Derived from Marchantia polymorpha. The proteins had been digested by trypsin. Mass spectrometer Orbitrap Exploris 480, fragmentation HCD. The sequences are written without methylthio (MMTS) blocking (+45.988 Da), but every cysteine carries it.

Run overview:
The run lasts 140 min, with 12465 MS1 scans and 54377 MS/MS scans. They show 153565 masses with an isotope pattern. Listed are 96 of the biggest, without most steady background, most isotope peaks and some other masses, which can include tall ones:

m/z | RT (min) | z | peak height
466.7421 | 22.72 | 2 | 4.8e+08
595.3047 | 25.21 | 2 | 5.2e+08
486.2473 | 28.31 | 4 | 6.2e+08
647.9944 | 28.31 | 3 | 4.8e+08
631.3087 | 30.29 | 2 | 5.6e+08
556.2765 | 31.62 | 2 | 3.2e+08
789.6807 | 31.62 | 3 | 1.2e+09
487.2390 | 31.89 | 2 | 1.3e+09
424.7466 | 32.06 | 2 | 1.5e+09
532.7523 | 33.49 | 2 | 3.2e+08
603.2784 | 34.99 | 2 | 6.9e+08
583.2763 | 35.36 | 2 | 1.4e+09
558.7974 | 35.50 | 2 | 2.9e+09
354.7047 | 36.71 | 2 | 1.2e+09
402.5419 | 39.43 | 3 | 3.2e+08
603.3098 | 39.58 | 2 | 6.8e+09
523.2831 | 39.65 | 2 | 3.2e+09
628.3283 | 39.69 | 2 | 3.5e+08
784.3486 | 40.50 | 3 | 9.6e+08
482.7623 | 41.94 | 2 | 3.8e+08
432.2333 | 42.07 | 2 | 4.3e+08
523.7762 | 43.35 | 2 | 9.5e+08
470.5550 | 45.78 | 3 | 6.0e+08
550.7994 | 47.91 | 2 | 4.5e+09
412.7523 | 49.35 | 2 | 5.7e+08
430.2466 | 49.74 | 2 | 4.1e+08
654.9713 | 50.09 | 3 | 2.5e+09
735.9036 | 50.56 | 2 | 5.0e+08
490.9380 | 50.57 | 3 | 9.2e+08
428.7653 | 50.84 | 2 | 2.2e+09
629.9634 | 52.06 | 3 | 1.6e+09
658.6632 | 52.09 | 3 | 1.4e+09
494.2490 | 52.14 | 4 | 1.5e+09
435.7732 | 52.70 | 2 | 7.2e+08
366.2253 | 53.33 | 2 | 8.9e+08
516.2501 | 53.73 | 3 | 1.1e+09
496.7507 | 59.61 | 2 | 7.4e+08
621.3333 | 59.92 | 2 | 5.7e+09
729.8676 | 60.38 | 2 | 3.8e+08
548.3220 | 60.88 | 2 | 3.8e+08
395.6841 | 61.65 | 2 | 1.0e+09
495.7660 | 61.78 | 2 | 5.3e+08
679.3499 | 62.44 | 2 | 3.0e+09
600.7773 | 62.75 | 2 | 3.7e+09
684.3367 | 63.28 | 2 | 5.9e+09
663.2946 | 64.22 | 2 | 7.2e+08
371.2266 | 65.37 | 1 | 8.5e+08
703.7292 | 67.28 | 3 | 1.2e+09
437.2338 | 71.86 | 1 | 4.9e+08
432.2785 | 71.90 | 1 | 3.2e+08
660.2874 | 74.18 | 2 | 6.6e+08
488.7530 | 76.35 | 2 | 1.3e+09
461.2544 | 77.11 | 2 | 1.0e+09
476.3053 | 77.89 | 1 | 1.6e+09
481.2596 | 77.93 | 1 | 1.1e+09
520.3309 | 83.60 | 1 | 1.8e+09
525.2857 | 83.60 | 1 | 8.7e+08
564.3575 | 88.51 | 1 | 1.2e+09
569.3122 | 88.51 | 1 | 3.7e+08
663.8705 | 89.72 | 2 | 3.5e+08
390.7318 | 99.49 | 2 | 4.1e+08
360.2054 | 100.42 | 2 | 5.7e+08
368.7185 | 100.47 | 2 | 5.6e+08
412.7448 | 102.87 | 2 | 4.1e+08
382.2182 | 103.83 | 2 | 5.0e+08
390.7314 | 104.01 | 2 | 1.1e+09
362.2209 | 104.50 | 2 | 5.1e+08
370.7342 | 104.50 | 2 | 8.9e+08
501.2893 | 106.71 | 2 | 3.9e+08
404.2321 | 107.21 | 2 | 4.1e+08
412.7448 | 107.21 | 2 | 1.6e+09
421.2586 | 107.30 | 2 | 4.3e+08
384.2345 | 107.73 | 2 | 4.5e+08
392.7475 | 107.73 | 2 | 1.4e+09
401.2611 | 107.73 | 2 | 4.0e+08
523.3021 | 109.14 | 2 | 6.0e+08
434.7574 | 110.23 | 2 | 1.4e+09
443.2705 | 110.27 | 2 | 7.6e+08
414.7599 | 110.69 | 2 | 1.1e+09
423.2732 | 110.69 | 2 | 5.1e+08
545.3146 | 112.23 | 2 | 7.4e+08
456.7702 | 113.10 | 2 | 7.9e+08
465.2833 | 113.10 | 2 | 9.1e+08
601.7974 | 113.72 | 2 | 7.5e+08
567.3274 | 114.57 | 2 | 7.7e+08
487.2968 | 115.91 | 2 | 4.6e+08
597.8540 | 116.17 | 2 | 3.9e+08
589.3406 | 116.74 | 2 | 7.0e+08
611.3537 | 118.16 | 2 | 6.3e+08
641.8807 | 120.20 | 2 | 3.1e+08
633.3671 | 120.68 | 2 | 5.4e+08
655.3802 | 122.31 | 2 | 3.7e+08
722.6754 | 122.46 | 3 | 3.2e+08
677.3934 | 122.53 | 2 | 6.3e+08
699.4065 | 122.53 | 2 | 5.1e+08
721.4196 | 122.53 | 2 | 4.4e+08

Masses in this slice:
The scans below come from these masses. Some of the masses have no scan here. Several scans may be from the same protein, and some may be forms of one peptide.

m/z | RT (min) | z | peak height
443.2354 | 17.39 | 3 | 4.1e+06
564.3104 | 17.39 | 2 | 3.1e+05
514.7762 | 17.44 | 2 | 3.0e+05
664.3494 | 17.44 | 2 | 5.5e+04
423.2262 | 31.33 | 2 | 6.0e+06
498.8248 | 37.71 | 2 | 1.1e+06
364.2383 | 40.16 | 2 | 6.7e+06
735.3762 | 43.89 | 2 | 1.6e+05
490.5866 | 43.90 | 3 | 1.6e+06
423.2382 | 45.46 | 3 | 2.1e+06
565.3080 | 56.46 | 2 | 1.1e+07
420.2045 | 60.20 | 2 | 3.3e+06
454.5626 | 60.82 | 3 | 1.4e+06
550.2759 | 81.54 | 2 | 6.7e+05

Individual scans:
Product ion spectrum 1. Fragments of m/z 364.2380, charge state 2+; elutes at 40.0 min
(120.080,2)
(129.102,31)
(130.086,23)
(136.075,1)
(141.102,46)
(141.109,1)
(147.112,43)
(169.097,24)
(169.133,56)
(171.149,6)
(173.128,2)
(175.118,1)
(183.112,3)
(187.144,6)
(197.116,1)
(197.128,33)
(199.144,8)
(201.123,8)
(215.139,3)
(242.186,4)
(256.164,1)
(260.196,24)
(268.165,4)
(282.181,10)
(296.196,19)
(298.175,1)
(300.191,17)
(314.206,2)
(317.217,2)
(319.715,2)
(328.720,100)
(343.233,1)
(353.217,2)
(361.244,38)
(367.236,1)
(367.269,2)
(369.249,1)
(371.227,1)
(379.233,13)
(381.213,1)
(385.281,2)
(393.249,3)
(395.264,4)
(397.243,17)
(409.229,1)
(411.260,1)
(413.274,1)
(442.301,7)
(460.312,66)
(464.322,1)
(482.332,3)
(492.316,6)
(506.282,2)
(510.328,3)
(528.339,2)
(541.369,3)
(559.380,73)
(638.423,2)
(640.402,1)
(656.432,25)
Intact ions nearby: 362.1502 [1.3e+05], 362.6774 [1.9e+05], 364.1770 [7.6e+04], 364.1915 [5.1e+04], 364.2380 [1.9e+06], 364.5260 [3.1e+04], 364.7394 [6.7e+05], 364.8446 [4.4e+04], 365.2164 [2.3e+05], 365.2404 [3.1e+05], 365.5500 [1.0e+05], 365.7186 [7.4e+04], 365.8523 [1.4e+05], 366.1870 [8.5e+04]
Putative IDs:
1. APVVTLK, probability 99%
Marked peaks: 328.720 is y6++, 559.380 is y5, 460.312 is y4, 169.133 is int PV-CO, 141.102 is a2, 147.112 is y1, 361.244 is y3, 197.128 is int PV, 129.102 is y1-H2O, 656.432 is y6, 169.097 is b2, 260.196 is y2, 130.086 is y1-NH3, 296.196 is int PVV, 300.191 is int VVT, 397.243 is int PVVT, 282.181 is int VVT-H2O, 201.123 is int VT, 199.144 is int VV, 442.301 is y4-H2O, 187.144 is int TL-CO, 171.149 is int VV-CO, 268.165 is b3, 242.186 is y2-H2O, 510.328 is int PVVTL, 183.112 is int VT-H2O, 215.139 is int TL, 541.369 is y5-H2O, 319.715 is y6-H2O++, 638.423 is y6-H2O, 173.128 is int VT-CO, 314.206 is int VTL, 343.233 is y3-H2O, 413.274 is int VVTL, 367.236 is b4

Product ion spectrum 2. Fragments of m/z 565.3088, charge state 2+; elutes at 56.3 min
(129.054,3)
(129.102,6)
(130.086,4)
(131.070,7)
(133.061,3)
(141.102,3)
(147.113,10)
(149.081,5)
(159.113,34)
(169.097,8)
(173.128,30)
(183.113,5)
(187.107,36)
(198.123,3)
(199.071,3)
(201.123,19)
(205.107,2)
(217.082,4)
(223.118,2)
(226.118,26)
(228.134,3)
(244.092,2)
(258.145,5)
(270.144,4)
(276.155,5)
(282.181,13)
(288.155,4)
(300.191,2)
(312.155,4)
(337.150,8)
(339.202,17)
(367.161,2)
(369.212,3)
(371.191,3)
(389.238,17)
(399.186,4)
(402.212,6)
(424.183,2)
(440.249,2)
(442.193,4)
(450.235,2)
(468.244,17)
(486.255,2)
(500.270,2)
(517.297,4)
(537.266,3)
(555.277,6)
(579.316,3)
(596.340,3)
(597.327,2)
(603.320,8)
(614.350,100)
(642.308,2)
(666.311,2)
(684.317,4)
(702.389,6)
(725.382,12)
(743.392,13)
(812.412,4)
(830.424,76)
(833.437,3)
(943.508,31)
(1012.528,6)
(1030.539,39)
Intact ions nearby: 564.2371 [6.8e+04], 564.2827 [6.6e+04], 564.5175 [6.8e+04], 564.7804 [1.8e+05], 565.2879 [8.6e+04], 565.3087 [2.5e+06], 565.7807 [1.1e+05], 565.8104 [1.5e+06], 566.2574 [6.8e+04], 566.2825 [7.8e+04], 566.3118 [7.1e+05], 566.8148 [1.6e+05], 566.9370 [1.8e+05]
Putative IDs:
1. VSLSEPQLEK, probability 99%
Marked peaks: 614.350 is y5, 830.424 is y7, 1030.539 is y9, 187.107 is b2, 159.113 is a2, 943.508 is y8, 173.128 is int SL-CO, 226.118 is int PQ, 201.123 is int SL, 389.238 is y3, 468.244 is int EPQL, 339.202 is int PQL, 743.392 is y6, 282.181 is b3-H2O, 725.382 is y6-H2O, 147.113 is y1, 169.097 is b2-H2O, 129.102 is y1-H2O, 1012.528 is y9-H2O, 276.155 is y2, 258.145 is y2-H2O, 183.113 is int SL-H2O, 217.082 is int SE, 812.412 is y7-H2O, 270.144 is int SLS-H2O, 442.193 is int SEPQ, 288.155 is int SLS, 130.086 is y1-NH3, 517.297 is y4, 596.340 is y5-H2O, 199.071 is int SE-H2O, 369.212 is b4-H2O, 371.191 is int QLE, 198.123 is int PQ-CO, 500.270 is y4-NH3, 300.191 is b3, 597.327 is y5-NH3

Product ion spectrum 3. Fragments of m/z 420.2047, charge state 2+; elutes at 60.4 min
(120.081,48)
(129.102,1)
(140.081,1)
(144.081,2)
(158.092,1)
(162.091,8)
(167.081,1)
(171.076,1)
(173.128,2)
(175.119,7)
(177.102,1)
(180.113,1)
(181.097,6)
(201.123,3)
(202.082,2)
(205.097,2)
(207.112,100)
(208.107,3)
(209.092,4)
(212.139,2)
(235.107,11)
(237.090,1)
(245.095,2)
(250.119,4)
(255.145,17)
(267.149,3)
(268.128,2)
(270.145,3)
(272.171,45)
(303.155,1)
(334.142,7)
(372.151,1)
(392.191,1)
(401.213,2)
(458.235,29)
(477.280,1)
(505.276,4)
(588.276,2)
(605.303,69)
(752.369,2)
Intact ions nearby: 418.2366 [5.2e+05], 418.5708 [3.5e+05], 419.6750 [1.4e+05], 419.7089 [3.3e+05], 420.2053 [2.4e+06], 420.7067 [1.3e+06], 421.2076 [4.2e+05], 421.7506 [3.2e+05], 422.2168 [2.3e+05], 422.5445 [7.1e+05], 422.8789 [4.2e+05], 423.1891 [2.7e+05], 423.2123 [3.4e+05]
Putative IDs:
1. SFFGEPR, probability 99%
Marked peaks: 207.112 is a2, 605.303 is y5, 120.081 is F immonium, 272.171 is y2, 458.235 is y4, 255.145 is y2-NH3, 235.107 is b2, 334.142 is int FGE, 175.119 is y1, 205.097 is int FG, 588.276 is y5-NH3, 401.213 is y3, 752.369 is y6, 303.155 is y5++, 158.092 is y1-NH3, 177.102 is int FG-CO

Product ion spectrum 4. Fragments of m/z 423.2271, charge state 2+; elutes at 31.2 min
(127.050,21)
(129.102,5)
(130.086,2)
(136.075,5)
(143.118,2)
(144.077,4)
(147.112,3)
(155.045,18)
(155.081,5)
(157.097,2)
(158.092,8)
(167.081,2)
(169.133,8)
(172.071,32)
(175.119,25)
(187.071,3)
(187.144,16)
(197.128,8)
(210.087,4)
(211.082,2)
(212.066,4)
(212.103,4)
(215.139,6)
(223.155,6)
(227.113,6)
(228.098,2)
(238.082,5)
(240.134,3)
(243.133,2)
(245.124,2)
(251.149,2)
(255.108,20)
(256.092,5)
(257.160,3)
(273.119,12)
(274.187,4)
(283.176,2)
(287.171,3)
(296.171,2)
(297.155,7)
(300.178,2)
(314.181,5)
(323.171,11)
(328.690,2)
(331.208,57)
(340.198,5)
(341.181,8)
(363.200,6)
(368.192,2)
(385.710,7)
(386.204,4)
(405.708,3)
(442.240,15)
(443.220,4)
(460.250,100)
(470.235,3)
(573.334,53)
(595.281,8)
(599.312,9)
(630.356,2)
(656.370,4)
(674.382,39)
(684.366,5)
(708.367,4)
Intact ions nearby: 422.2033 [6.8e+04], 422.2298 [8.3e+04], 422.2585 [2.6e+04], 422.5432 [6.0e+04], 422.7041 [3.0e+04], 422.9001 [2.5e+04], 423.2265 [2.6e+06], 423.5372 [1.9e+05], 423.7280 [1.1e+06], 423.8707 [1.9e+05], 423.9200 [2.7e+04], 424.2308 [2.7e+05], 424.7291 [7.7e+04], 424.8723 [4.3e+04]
Putative IDs:
1. GNTLEGVR, probability 99%
Marked peaks: 460.250 is y4, 331.208 is y3, 573.334 is y5, 674.382 is y6, 172.071 is b2, 175.119 is y1, 255.108 is b3-H2O, 155.045 is b2-NH3, 187.144 is int TL-CO, 442.240 is y4-H2O, 273.119 is b3, 158.092 is y1-NH3, 197.128 is int TL-H2O, 385.710 is y7-H2O++, 215.139 is int TL, 129.102 is int GV-CO, 256.092 is b3-NH3, 314.181 is y3-NH3, 656.370 is y6-H2O, 144.077 is a2, 386.204 is b4, 443.220 is y4-NH3, 274.187 is y2, 287.171 is y5++, 187.071 is int EG, 257.160 is y2-NH3, 245.124 is a3, 328.690 is y6-H2O++, 157.097 is int GV, 243.133 is int LE, 368.192 is b4-H2O

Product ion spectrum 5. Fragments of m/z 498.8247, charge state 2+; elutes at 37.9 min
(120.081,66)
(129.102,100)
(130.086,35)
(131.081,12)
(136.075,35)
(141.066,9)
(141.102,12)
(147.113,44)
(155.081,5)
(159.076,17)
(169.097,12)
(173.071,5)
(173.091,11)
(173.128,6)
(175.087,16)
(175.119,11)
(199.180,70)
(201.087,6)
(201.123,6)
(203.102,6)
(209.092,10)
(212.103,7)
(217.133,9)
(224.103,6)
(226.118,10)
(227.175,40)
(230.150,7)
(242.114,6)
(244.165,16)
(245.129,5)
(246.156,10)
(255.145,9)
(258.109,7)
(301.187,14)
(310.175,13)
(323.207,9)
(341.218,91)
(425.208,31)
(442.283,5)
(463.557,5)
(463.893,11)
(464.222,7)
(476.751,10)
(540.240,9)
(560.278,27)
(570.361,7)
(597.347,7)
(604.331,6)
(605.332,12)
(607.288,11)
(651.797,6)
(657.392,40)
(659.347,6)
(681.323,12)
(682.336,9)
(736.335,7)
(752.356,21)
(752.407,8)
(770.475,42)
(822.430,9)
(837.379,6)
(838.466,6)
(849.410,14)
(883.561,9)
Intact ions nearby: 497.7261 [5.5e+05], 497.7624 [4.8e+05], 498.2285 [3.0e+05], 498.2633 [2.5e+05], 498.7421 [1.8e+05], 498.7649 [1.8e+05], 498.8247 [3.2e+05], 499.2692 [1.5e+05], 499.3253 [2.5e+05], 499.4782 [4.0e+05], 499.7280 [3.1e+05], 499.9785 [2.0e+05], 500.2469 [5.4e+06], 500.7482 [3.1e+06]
Putative IDs:
1. ILISTKPPK, probability 99%
Marked peaks: 129.102 is y1-H2O, 341.218 is y3, 199.180 is a2, 147.113 is y1, 770.475 is y7, 657.392 is y6, 227.175 is b2, 130.086 is y1-NH3, 244.165 is y2, 323.207 is y3-H2O, 883.561 is y8, 570.361 is y5, 442.283 is y8++

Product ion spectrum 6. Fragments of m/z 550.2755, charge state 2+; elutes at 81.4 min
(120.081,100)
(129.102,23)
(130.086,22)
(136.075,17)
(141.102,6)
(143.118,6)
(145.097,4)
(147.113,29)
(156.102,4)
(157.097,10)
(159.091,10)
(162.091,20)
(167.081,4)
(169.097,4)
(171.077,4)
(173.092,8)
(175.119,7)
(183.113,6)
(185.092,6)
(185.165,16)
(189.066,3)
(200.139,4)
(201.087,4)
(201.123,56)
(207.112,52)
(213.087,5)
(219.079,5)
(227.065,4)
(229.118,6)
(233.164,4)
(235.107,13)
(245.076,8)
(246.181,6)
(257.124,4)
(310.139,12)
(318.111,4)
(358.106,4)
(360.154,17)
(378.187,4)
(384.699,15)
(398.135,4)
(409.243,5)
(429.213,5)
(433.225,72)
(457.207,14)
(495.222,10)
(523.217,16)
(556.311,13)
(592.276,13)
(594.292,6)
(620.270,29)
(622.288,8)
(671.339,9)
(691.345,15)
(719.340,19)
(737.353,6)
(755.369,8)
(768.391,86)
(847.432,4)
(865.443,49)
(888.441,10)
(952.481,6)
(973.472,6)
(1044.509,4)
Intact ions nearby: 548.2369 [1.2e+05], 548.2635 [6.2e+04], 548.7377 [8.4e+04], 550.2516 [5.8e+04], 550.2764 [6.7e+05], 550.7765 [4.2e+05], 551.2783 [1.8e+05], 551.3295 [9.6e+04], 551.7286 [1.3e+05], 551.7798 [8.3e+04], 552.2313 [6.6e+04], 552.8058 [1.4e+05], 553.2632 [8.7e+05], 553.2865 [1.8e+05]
Putative IDs:
1. FSPPDFYVK, probability 99%
Marked peaks: 120.081 is F immonium, 768.391 is y6, 433.225 is y7++, 207.112 is a2, 865.443 is y7, 147.113 is y1, 620.270 is int PPDFY, 129.102 is y1-H2O, 130.086 is y1-NH3, 719.340 is int PPDFYV, 360.154 is int PDF, 136.075 is Y immonium, 523.217 is int PDFY, 384.699 is y6++, 457.207 is int PPDF, 556.311 is y4, 235.107 is b2, 310.139 is int PPD, 157.097 is int SP-CO, 671.339 is y5, 622.288 is int PDFYV, 185.092 is int SP, 246.181 is y2, 952.481 is y8, 213.087 is int PD, 409.243 is y3, 429.213 is b4, 847.432 is y7-H2O, 167.081 is int SP-H2O

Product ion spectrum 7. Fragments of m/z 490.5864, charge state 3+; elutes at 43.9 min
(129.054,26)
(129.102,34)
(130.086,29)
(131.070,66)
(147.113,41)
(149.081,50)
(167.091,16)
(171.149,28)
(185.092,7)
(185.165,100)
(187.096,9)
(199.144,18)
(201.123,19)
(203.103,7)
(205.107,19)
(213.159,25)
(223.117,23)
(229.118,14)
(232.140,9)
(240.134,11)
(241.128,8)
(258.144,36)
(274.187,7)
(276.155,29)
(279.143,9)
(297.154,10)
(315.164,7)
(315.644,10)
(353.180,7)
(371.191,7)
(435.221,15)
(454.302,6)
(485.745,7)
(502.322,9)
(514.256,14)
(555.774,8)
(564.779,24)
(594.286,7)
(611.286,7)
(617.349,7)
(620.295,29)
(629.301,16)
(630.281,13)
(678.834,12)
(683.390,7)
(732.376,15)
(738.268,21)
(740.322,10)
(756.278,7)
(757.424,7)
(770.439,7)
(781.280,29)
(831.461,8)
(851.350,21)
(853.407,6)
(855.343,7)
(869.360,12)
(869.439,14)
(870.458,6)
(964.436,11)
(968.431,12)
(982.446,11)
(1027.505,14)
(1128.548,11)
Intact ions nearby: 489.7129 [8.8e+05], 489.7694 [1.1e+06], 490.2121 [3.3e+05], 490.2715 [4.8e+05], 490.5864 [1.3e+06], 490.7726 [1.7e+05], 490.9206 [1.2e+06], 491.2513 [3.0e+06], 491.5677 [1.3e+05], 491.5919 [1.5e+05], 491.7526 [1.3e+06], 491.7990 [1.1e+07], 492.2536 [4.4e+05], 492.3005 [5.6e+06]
Putative IDs:
1. IVETGTHDDLIEK, probability 99%
Marked peaks: 185.165 is a2, 147.113 is y1, 258.144 is y2-H2O, 129.102 is y1-H2O, 276.155 is y2, 130.086 is y1-NH3, 620.295 is y11-H2O++, 213.159 is b2, 564.779 is y10++, 201.123 is int VE-CO, 629.301 is y11++, 732.376 is y6, 435.221 is y7++, 229.118 is int VE, 514.256 is y9++, 869.439 is y7, 1027.505 is y9, 678.834 is y12++, 968.431 is b9, 1128.548 is y10, 502.322 is y4, 555.774 is y10-H2O++, 617.349 is y5, 485.745 is y8++, 853.407 is b8

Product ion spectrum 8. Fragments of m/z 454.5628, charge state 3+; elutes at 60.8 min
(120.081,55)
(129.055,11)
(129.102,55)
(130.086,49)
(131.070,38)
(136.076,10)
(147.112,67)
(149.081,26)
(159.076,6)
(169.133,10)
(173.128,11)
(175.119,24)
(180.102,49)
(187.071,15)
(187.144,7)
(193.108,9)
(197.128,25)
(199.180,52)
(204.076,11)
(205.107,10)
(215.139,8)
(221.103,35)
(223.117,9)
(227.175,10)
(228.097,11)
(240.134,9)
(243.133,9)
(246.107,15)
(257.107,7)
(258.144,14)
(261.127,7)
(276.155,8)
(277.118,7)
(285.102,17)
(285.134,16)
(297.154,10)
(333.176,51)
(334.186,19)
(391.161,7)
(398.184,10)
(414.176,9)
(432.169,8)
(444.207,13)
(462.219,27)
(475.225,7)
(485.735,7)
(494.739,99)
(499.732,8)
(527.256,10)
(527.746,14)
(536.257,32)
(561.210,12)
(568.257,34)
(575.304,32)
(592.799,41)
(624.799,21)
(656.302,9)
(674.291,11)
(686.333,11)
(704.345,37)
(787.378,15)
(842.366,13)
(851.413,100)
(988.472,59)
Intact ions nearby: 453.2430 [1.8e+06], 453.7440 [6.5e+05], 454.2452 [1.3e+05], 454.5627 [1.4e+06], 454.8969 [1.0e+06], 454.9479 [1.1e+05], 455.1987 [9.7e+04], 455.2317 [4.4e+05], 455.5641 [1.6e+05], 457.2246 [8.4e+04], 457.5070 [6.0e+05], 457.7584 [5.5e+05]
Putative IDs:
1. LLM[+15.9949]HFELEGEK, probability 99%
Marked peaks: 851.413 is y7, 494.739 is y8++, 147.112 is y1, 988.472 is y8, 120.081 is F immonium, 129.102 is y1-H2O, 199.180 is a2, 333.176 is y3, 130.086 is y1-NH3, 592.799 is y10-CH4SO++, 704.345 is y6, 568.257 is y9++, 575.304 is y5, 536.257 is y9-CH4SO++, 462.219 is y4, 624.799 is y10++, 285.102 is int M[+15.9949]H, 285.134 is int HF, 787.378 is b6, 187.071 is int EG, 258.144 is y2-H2O, 444.207 is y4-H2O, 561.210 is int M[+15.9949]HFE, 686.333 is y6-H2O, 398.184 is int LM[+15.9949]H, 227.175 is b2, 414.176 is int HFE, 243.133 is int EL, 215.139 is int EL-CO, 432.169 is int M[+15.9949]HF, 276.155 is y2, 485.735 is y8-H2O++, 257.107 is int M[+15.9949]H-CO, 277.118 is int FE, 261.127 is int LM[+15.9949], 159.076 is int EG-CO

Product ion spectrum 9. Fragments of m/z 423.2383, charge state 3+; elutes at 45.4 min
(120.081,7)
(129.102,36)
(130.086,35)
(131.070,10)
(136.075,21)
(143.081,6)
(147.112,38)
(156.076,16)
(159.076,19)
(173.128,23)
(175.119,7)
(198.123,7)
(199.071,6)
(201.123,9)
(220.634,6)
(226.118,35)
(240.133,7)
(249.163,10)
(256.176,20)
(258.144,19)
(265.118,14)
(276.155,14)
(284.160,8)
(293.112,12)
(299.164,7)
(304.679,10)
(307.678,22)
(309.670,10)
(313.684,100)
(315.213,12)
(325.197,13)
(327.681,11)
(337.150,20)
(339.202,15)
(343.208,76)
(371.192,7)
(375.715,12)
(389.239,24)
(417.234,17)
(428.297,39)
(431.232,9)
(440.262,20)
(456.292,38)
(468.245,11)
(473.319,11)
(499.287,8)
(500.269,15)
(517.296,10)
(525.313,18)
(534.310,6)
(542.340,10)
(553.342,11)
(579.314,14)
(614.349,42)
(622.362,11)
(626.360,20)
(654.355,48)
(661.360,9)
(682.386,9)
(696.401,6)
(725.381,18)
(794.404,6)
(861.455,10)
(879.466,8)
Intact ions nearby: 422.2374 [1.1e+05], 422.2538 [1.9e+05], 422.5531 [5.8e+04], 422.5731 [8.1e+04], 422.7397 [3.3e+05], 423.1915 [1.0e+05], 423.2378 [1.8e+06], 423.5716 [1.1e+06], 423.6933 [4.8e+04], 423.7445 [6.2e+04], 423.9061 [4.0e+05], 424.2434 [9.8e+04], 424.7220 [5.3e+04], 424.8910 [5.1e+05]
Relative to scan 2, the neutral mass is about 138.09 Da heavier. Shared peaks include scan 2's y1, y2, y3, y4 and y5.
Putative IDs:
1. RVSLS[-18.0106]EPQLEK, probability 75%
2. RVSLSE[-18.0106]PQLEK, probability 15%
The peaks do not settle the modification site.
Marked peaks for the first candidate: 343.208 is b3, 654.355 is b6, 614.349 is y5, 428.297 is a4, 147.112 is y1, 456.292 is b4, 129.102 is y1-H2O, 226.118 is int PQ, 130.086 is y1-NH3, 389.239 is y3, 173.128 is int SL-CO, 307.678 is y5++, 256.176 is b2, 626.360 is a6, 258.144 is y2-H2O, 725.381 is y6-H2O, 525.313 is b5, 417.234 is precursor-H2O+++, 500.269 is y4-NH3, 339.202 is int PQL, 276.155 is y2, 325.197 is b3-H2O, 315.213 is a3, 327.681 is b6++, 468.245 is int EPQL, 861.455 is b8-H2O, 517.296 is y4, 431.232 is b8-H2O++, 201.123 is int SL, 499.287 is y4-H2O, 879.466 is b8, 299.164 is y5-NH3++, 371.192 is int QLE, 198.123 is int PQ-CO, 120.081 is b2-NH3++, 794.404 is y7-H2O, 199.071 is int S[-18.0106]E

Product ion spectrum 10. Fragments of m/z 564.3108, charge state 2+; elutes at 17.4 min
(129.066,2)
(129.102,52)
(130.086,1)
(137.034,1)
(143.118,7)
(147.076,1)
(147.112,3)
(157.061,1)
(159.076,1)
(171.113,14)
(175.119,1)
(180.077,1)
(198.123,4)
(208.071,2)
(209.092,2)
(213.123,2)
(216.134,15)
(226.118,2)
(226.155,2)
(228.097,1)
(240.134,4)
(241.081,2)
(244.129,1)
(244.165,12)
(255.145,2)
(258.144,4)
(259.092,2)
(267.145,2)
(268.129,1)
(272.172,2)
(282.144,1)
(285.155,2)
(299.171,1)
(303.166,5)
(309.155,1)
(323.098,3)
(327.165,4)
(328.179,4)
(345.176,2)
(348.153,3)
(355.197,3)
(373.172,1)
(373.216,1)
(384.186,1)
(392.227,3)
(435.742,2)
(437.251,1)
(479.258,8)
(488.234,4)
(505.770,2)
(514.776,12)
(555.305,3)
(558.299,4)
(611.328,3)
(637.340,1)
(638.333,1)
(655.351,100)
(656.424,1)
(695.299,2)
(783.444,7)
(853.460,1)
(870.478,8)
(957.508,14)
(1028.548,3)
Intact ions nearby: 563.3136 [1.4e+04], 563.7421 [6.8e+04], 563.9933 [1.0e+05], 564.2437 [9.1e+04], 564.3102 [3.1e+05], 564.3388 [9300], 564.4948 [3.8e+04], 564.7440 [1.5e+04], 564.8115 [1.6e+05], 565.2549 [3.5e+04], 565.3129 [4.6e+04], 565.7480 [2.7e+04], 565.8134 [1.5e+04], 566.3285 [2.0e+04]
Putative IDs:
1. VASSKPGQTPR, probability 99%
Marked peaks: 655.351 is y6, 216.134 is int SK, 171.113 is b2, 957.508 is y9, 514.776 is y10++, 479.258 is y9++, 870.478 is y8, 143.118 is a2, 783.444 is y7, 303.166 is int SSK, 558.299 is y5, 328.179 is y6++, 258.144 is b3, 240.134 is b3-H2O, 198.123 is int SK-H2O, 327.165 is b4-H2O, 392.227 is y7++, 1028.548 is y10, 555.305 is precursor-H2O++, 272.172 is y2, 285.155 is int SSK-H2O, 226.155 is int KP, 345.176 is b4, 255.145 is y2-NH3, 505.770 is y10-H2O++, 435.742 is y8++, 384.186 is int PGQT, 373.216 is y3, 637.340 is y6-H2O, 175.119 is y1, 159.076 is int AS

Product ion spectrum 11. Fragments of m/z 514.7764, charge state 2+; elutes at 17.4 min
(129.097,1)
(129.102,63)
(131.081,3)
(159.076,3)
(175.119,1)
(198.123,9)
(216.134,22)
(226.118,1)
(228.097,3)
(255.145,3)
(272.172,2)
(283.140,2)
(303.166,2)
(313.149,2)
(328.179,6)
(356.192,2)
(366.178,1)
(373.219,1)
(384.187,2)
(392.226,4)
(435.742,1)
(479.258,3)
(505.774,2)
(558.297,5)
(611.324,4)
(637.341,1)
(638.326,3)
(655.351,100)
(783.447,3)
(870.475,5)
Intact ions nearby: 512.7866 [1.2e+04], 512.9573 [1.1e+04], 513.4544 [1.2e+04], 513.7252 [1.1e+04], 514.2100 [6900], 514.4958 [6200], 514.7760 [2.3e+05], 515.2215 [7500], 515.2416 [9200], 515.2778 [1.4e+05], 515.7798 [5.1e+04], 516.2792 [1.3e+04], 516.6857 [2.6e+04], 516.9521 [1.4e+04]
Compared with scan 10, the neutral mass is about 99.07 Da lighter. Shared peaks include scan 10's y5, y6, y6++, y7, y7++, y8, y8++ and y9++. Moved by the same mass: that scan's b3 to 159.076 (b2 here).
Putative IDs:
1. ASSKPGQTPR, probability 99%
Marked peaks: 655.351 is y6, 216.134 is int SK, 198.123 is int SK-H2O, 328.179 is y6++, 558.297 is y5, 870.475 is y8, 392.226 is y7++, 638.326 is b7-H2O, 228.097 is b3-H2O, 131.081 is a2, 783.447 is y7, 255.145 is y2-NH3, 159.076 is b2, 479.258 is y9++, 272.172 is y2, 303.166 is int SSK, 384.187 is int PGQT, 356.192 is b4-H2O, 283.140 is int PGQ, 505.774 is precursor-H2O++, 435.742 is y8++, 175.119 is y1, 637.341 is y6-H2O, 373.219 is y3

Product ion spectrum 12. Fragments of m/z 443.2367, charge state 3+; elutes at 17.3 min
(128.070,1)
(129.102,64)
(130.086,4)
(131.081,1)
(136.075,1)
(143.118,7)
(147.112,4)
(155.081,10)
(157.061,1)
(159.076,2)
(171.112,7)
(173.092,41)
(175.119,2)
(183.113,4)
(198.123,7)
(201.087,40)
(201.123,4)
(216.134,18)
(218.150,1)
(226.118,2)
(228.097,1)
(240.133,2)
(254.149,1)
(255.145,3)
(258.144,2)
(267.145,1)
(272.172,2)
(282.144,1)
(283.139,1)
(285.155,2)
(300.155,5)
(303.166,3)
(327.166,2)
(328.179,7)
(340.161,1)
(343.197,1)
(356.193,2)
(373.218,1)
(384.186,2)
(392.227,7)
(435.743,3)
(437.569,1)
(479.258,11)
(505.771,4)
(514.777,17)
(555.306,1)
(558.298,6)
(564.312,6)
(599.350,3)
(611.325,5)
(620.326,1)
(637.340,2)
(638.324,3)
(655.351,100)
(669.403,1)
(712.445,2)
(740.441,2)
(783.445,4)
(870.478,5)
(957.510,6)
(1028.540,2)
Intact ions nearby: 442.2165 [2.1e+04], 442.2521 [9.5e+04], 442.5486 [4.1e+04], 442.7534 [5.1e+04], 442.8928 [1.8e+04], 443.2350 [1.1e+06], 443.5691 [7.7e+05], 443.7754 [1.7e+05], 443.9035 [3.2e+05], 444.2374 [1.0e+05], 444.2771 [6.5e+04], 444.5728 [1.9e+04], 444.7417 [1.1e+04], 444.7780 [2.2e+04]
Against scan 10, the neutral mass is about 200.08 Da heavier. The two peak together, so the shorter may have broken off the longer in the ion source. Shared peaks include that scan's y7, y7++, y8, y8++, y9, y9++, y10 and y10++.
Putative IDs:
1. AEVASSKPGQTPR, probability 99%
Marked peaks: 655.351 is y6, 173.092 is a2, 201.087 is b2, 216.134 is int SK, 514.777 is y10++, 479.258 is y9++, 155.081 is int PG, 171.112 is int VA, 328.179 is y6++, 198.123 is int SK-H2O, 143.118 is int VA-CO, 392.227 is y7++, 957.510 is y9, 558.298 is y5, 564.312 is y11++, 870.478 is y8, 300.155 is b3, 505.771 is y10-H2O++, 783.445 is y7, 303.166 is int SSK, 638.324 is y6-NH3, 435.743 is y8++, 255.145 is y2-NH3, 272.172 is y2, 356.193 is y3-NH3, 1028.540 is y10, 384.186 is int PGQT, 240.133 is int VAS-H2O, 285.155 is int SSK-H2O, 159.076 is int AS, 258.144 is int VAS, 327.166 is int QTP, 175.119 is y1, 637.340 is y6-H2O, 373.218 is y3, 282.144 is b3-H2O, 131.081 is int AS-CO, 283.139 is int PGQ, 555.306 is y11-H2O++

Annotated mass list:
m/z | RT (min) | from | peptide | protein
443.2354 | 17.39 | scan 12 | AEVASSKPGQTPR | Phosphoinositide phospholipase C (A0A176WG03)
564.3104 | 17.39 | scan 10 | VASSKPGQTPR | Phosphoinositide phospholipase C (A0A176WG03)
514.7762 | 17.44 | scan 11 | ASSKPGQTPR | Phosphoinositide phospholipase C (A0A176WG03)
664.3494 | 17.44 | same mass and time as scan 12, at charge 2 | AEVASSKPGQTPR | Phosphoinositide phospholipase C (A0A176WG03)
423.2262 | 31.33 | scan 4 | GNTLEGVR | Phosphoinositide phospholipase C (A0A176WG03)
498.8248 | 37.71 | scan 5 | ILISTKPPK | Phosphoinositide phospholipase C (A0A176WG03)
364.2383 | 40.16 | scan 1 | APVVTLK | Phosphoinositide phospholipase C (A0A176WG03)
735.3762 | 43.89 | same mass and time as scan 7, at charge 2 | IVETGTHDDLIEK | Uncharacterized protein (A0A176VJH5)
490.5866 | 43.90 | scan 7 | IVETGTHDDLIEK | Uncharacterized protein (A0A176VJH5)
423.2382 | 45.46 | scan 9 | RVSLS[-18.0106]EPQLEK (site uncertain) | Phosphoinositide phospholipase C (A0A176WG03)
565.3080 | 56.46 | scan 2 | VSLSEPQLEK | Phosphoinositide phospholipase C (A0A176WG03)
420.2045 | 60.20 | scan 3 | SFFGEPR | Phosphoinositide phospholipase C (A0A176WG03)
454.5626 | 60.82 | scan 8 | LLM[+15.9949]HFELEGEK | Phosphoinositide phospholipase C (A0A176WG03)
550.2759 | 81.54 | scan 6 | FSPPDFYVK | Phosphoinositide phospholipase C (A0A176WG03)

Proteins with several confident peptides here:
- Scans 1, 2, 3, 4, 5, 6, 8, 9, 10, 11 and 12: 11 peptides of Phosphoinositide phospholipase C (AXG93_1293s1010, A0A176WG03). These scans cover residues 259-267, 287-306, 390-400, 523-529, 550-558 and 640-658 of its 661 residues.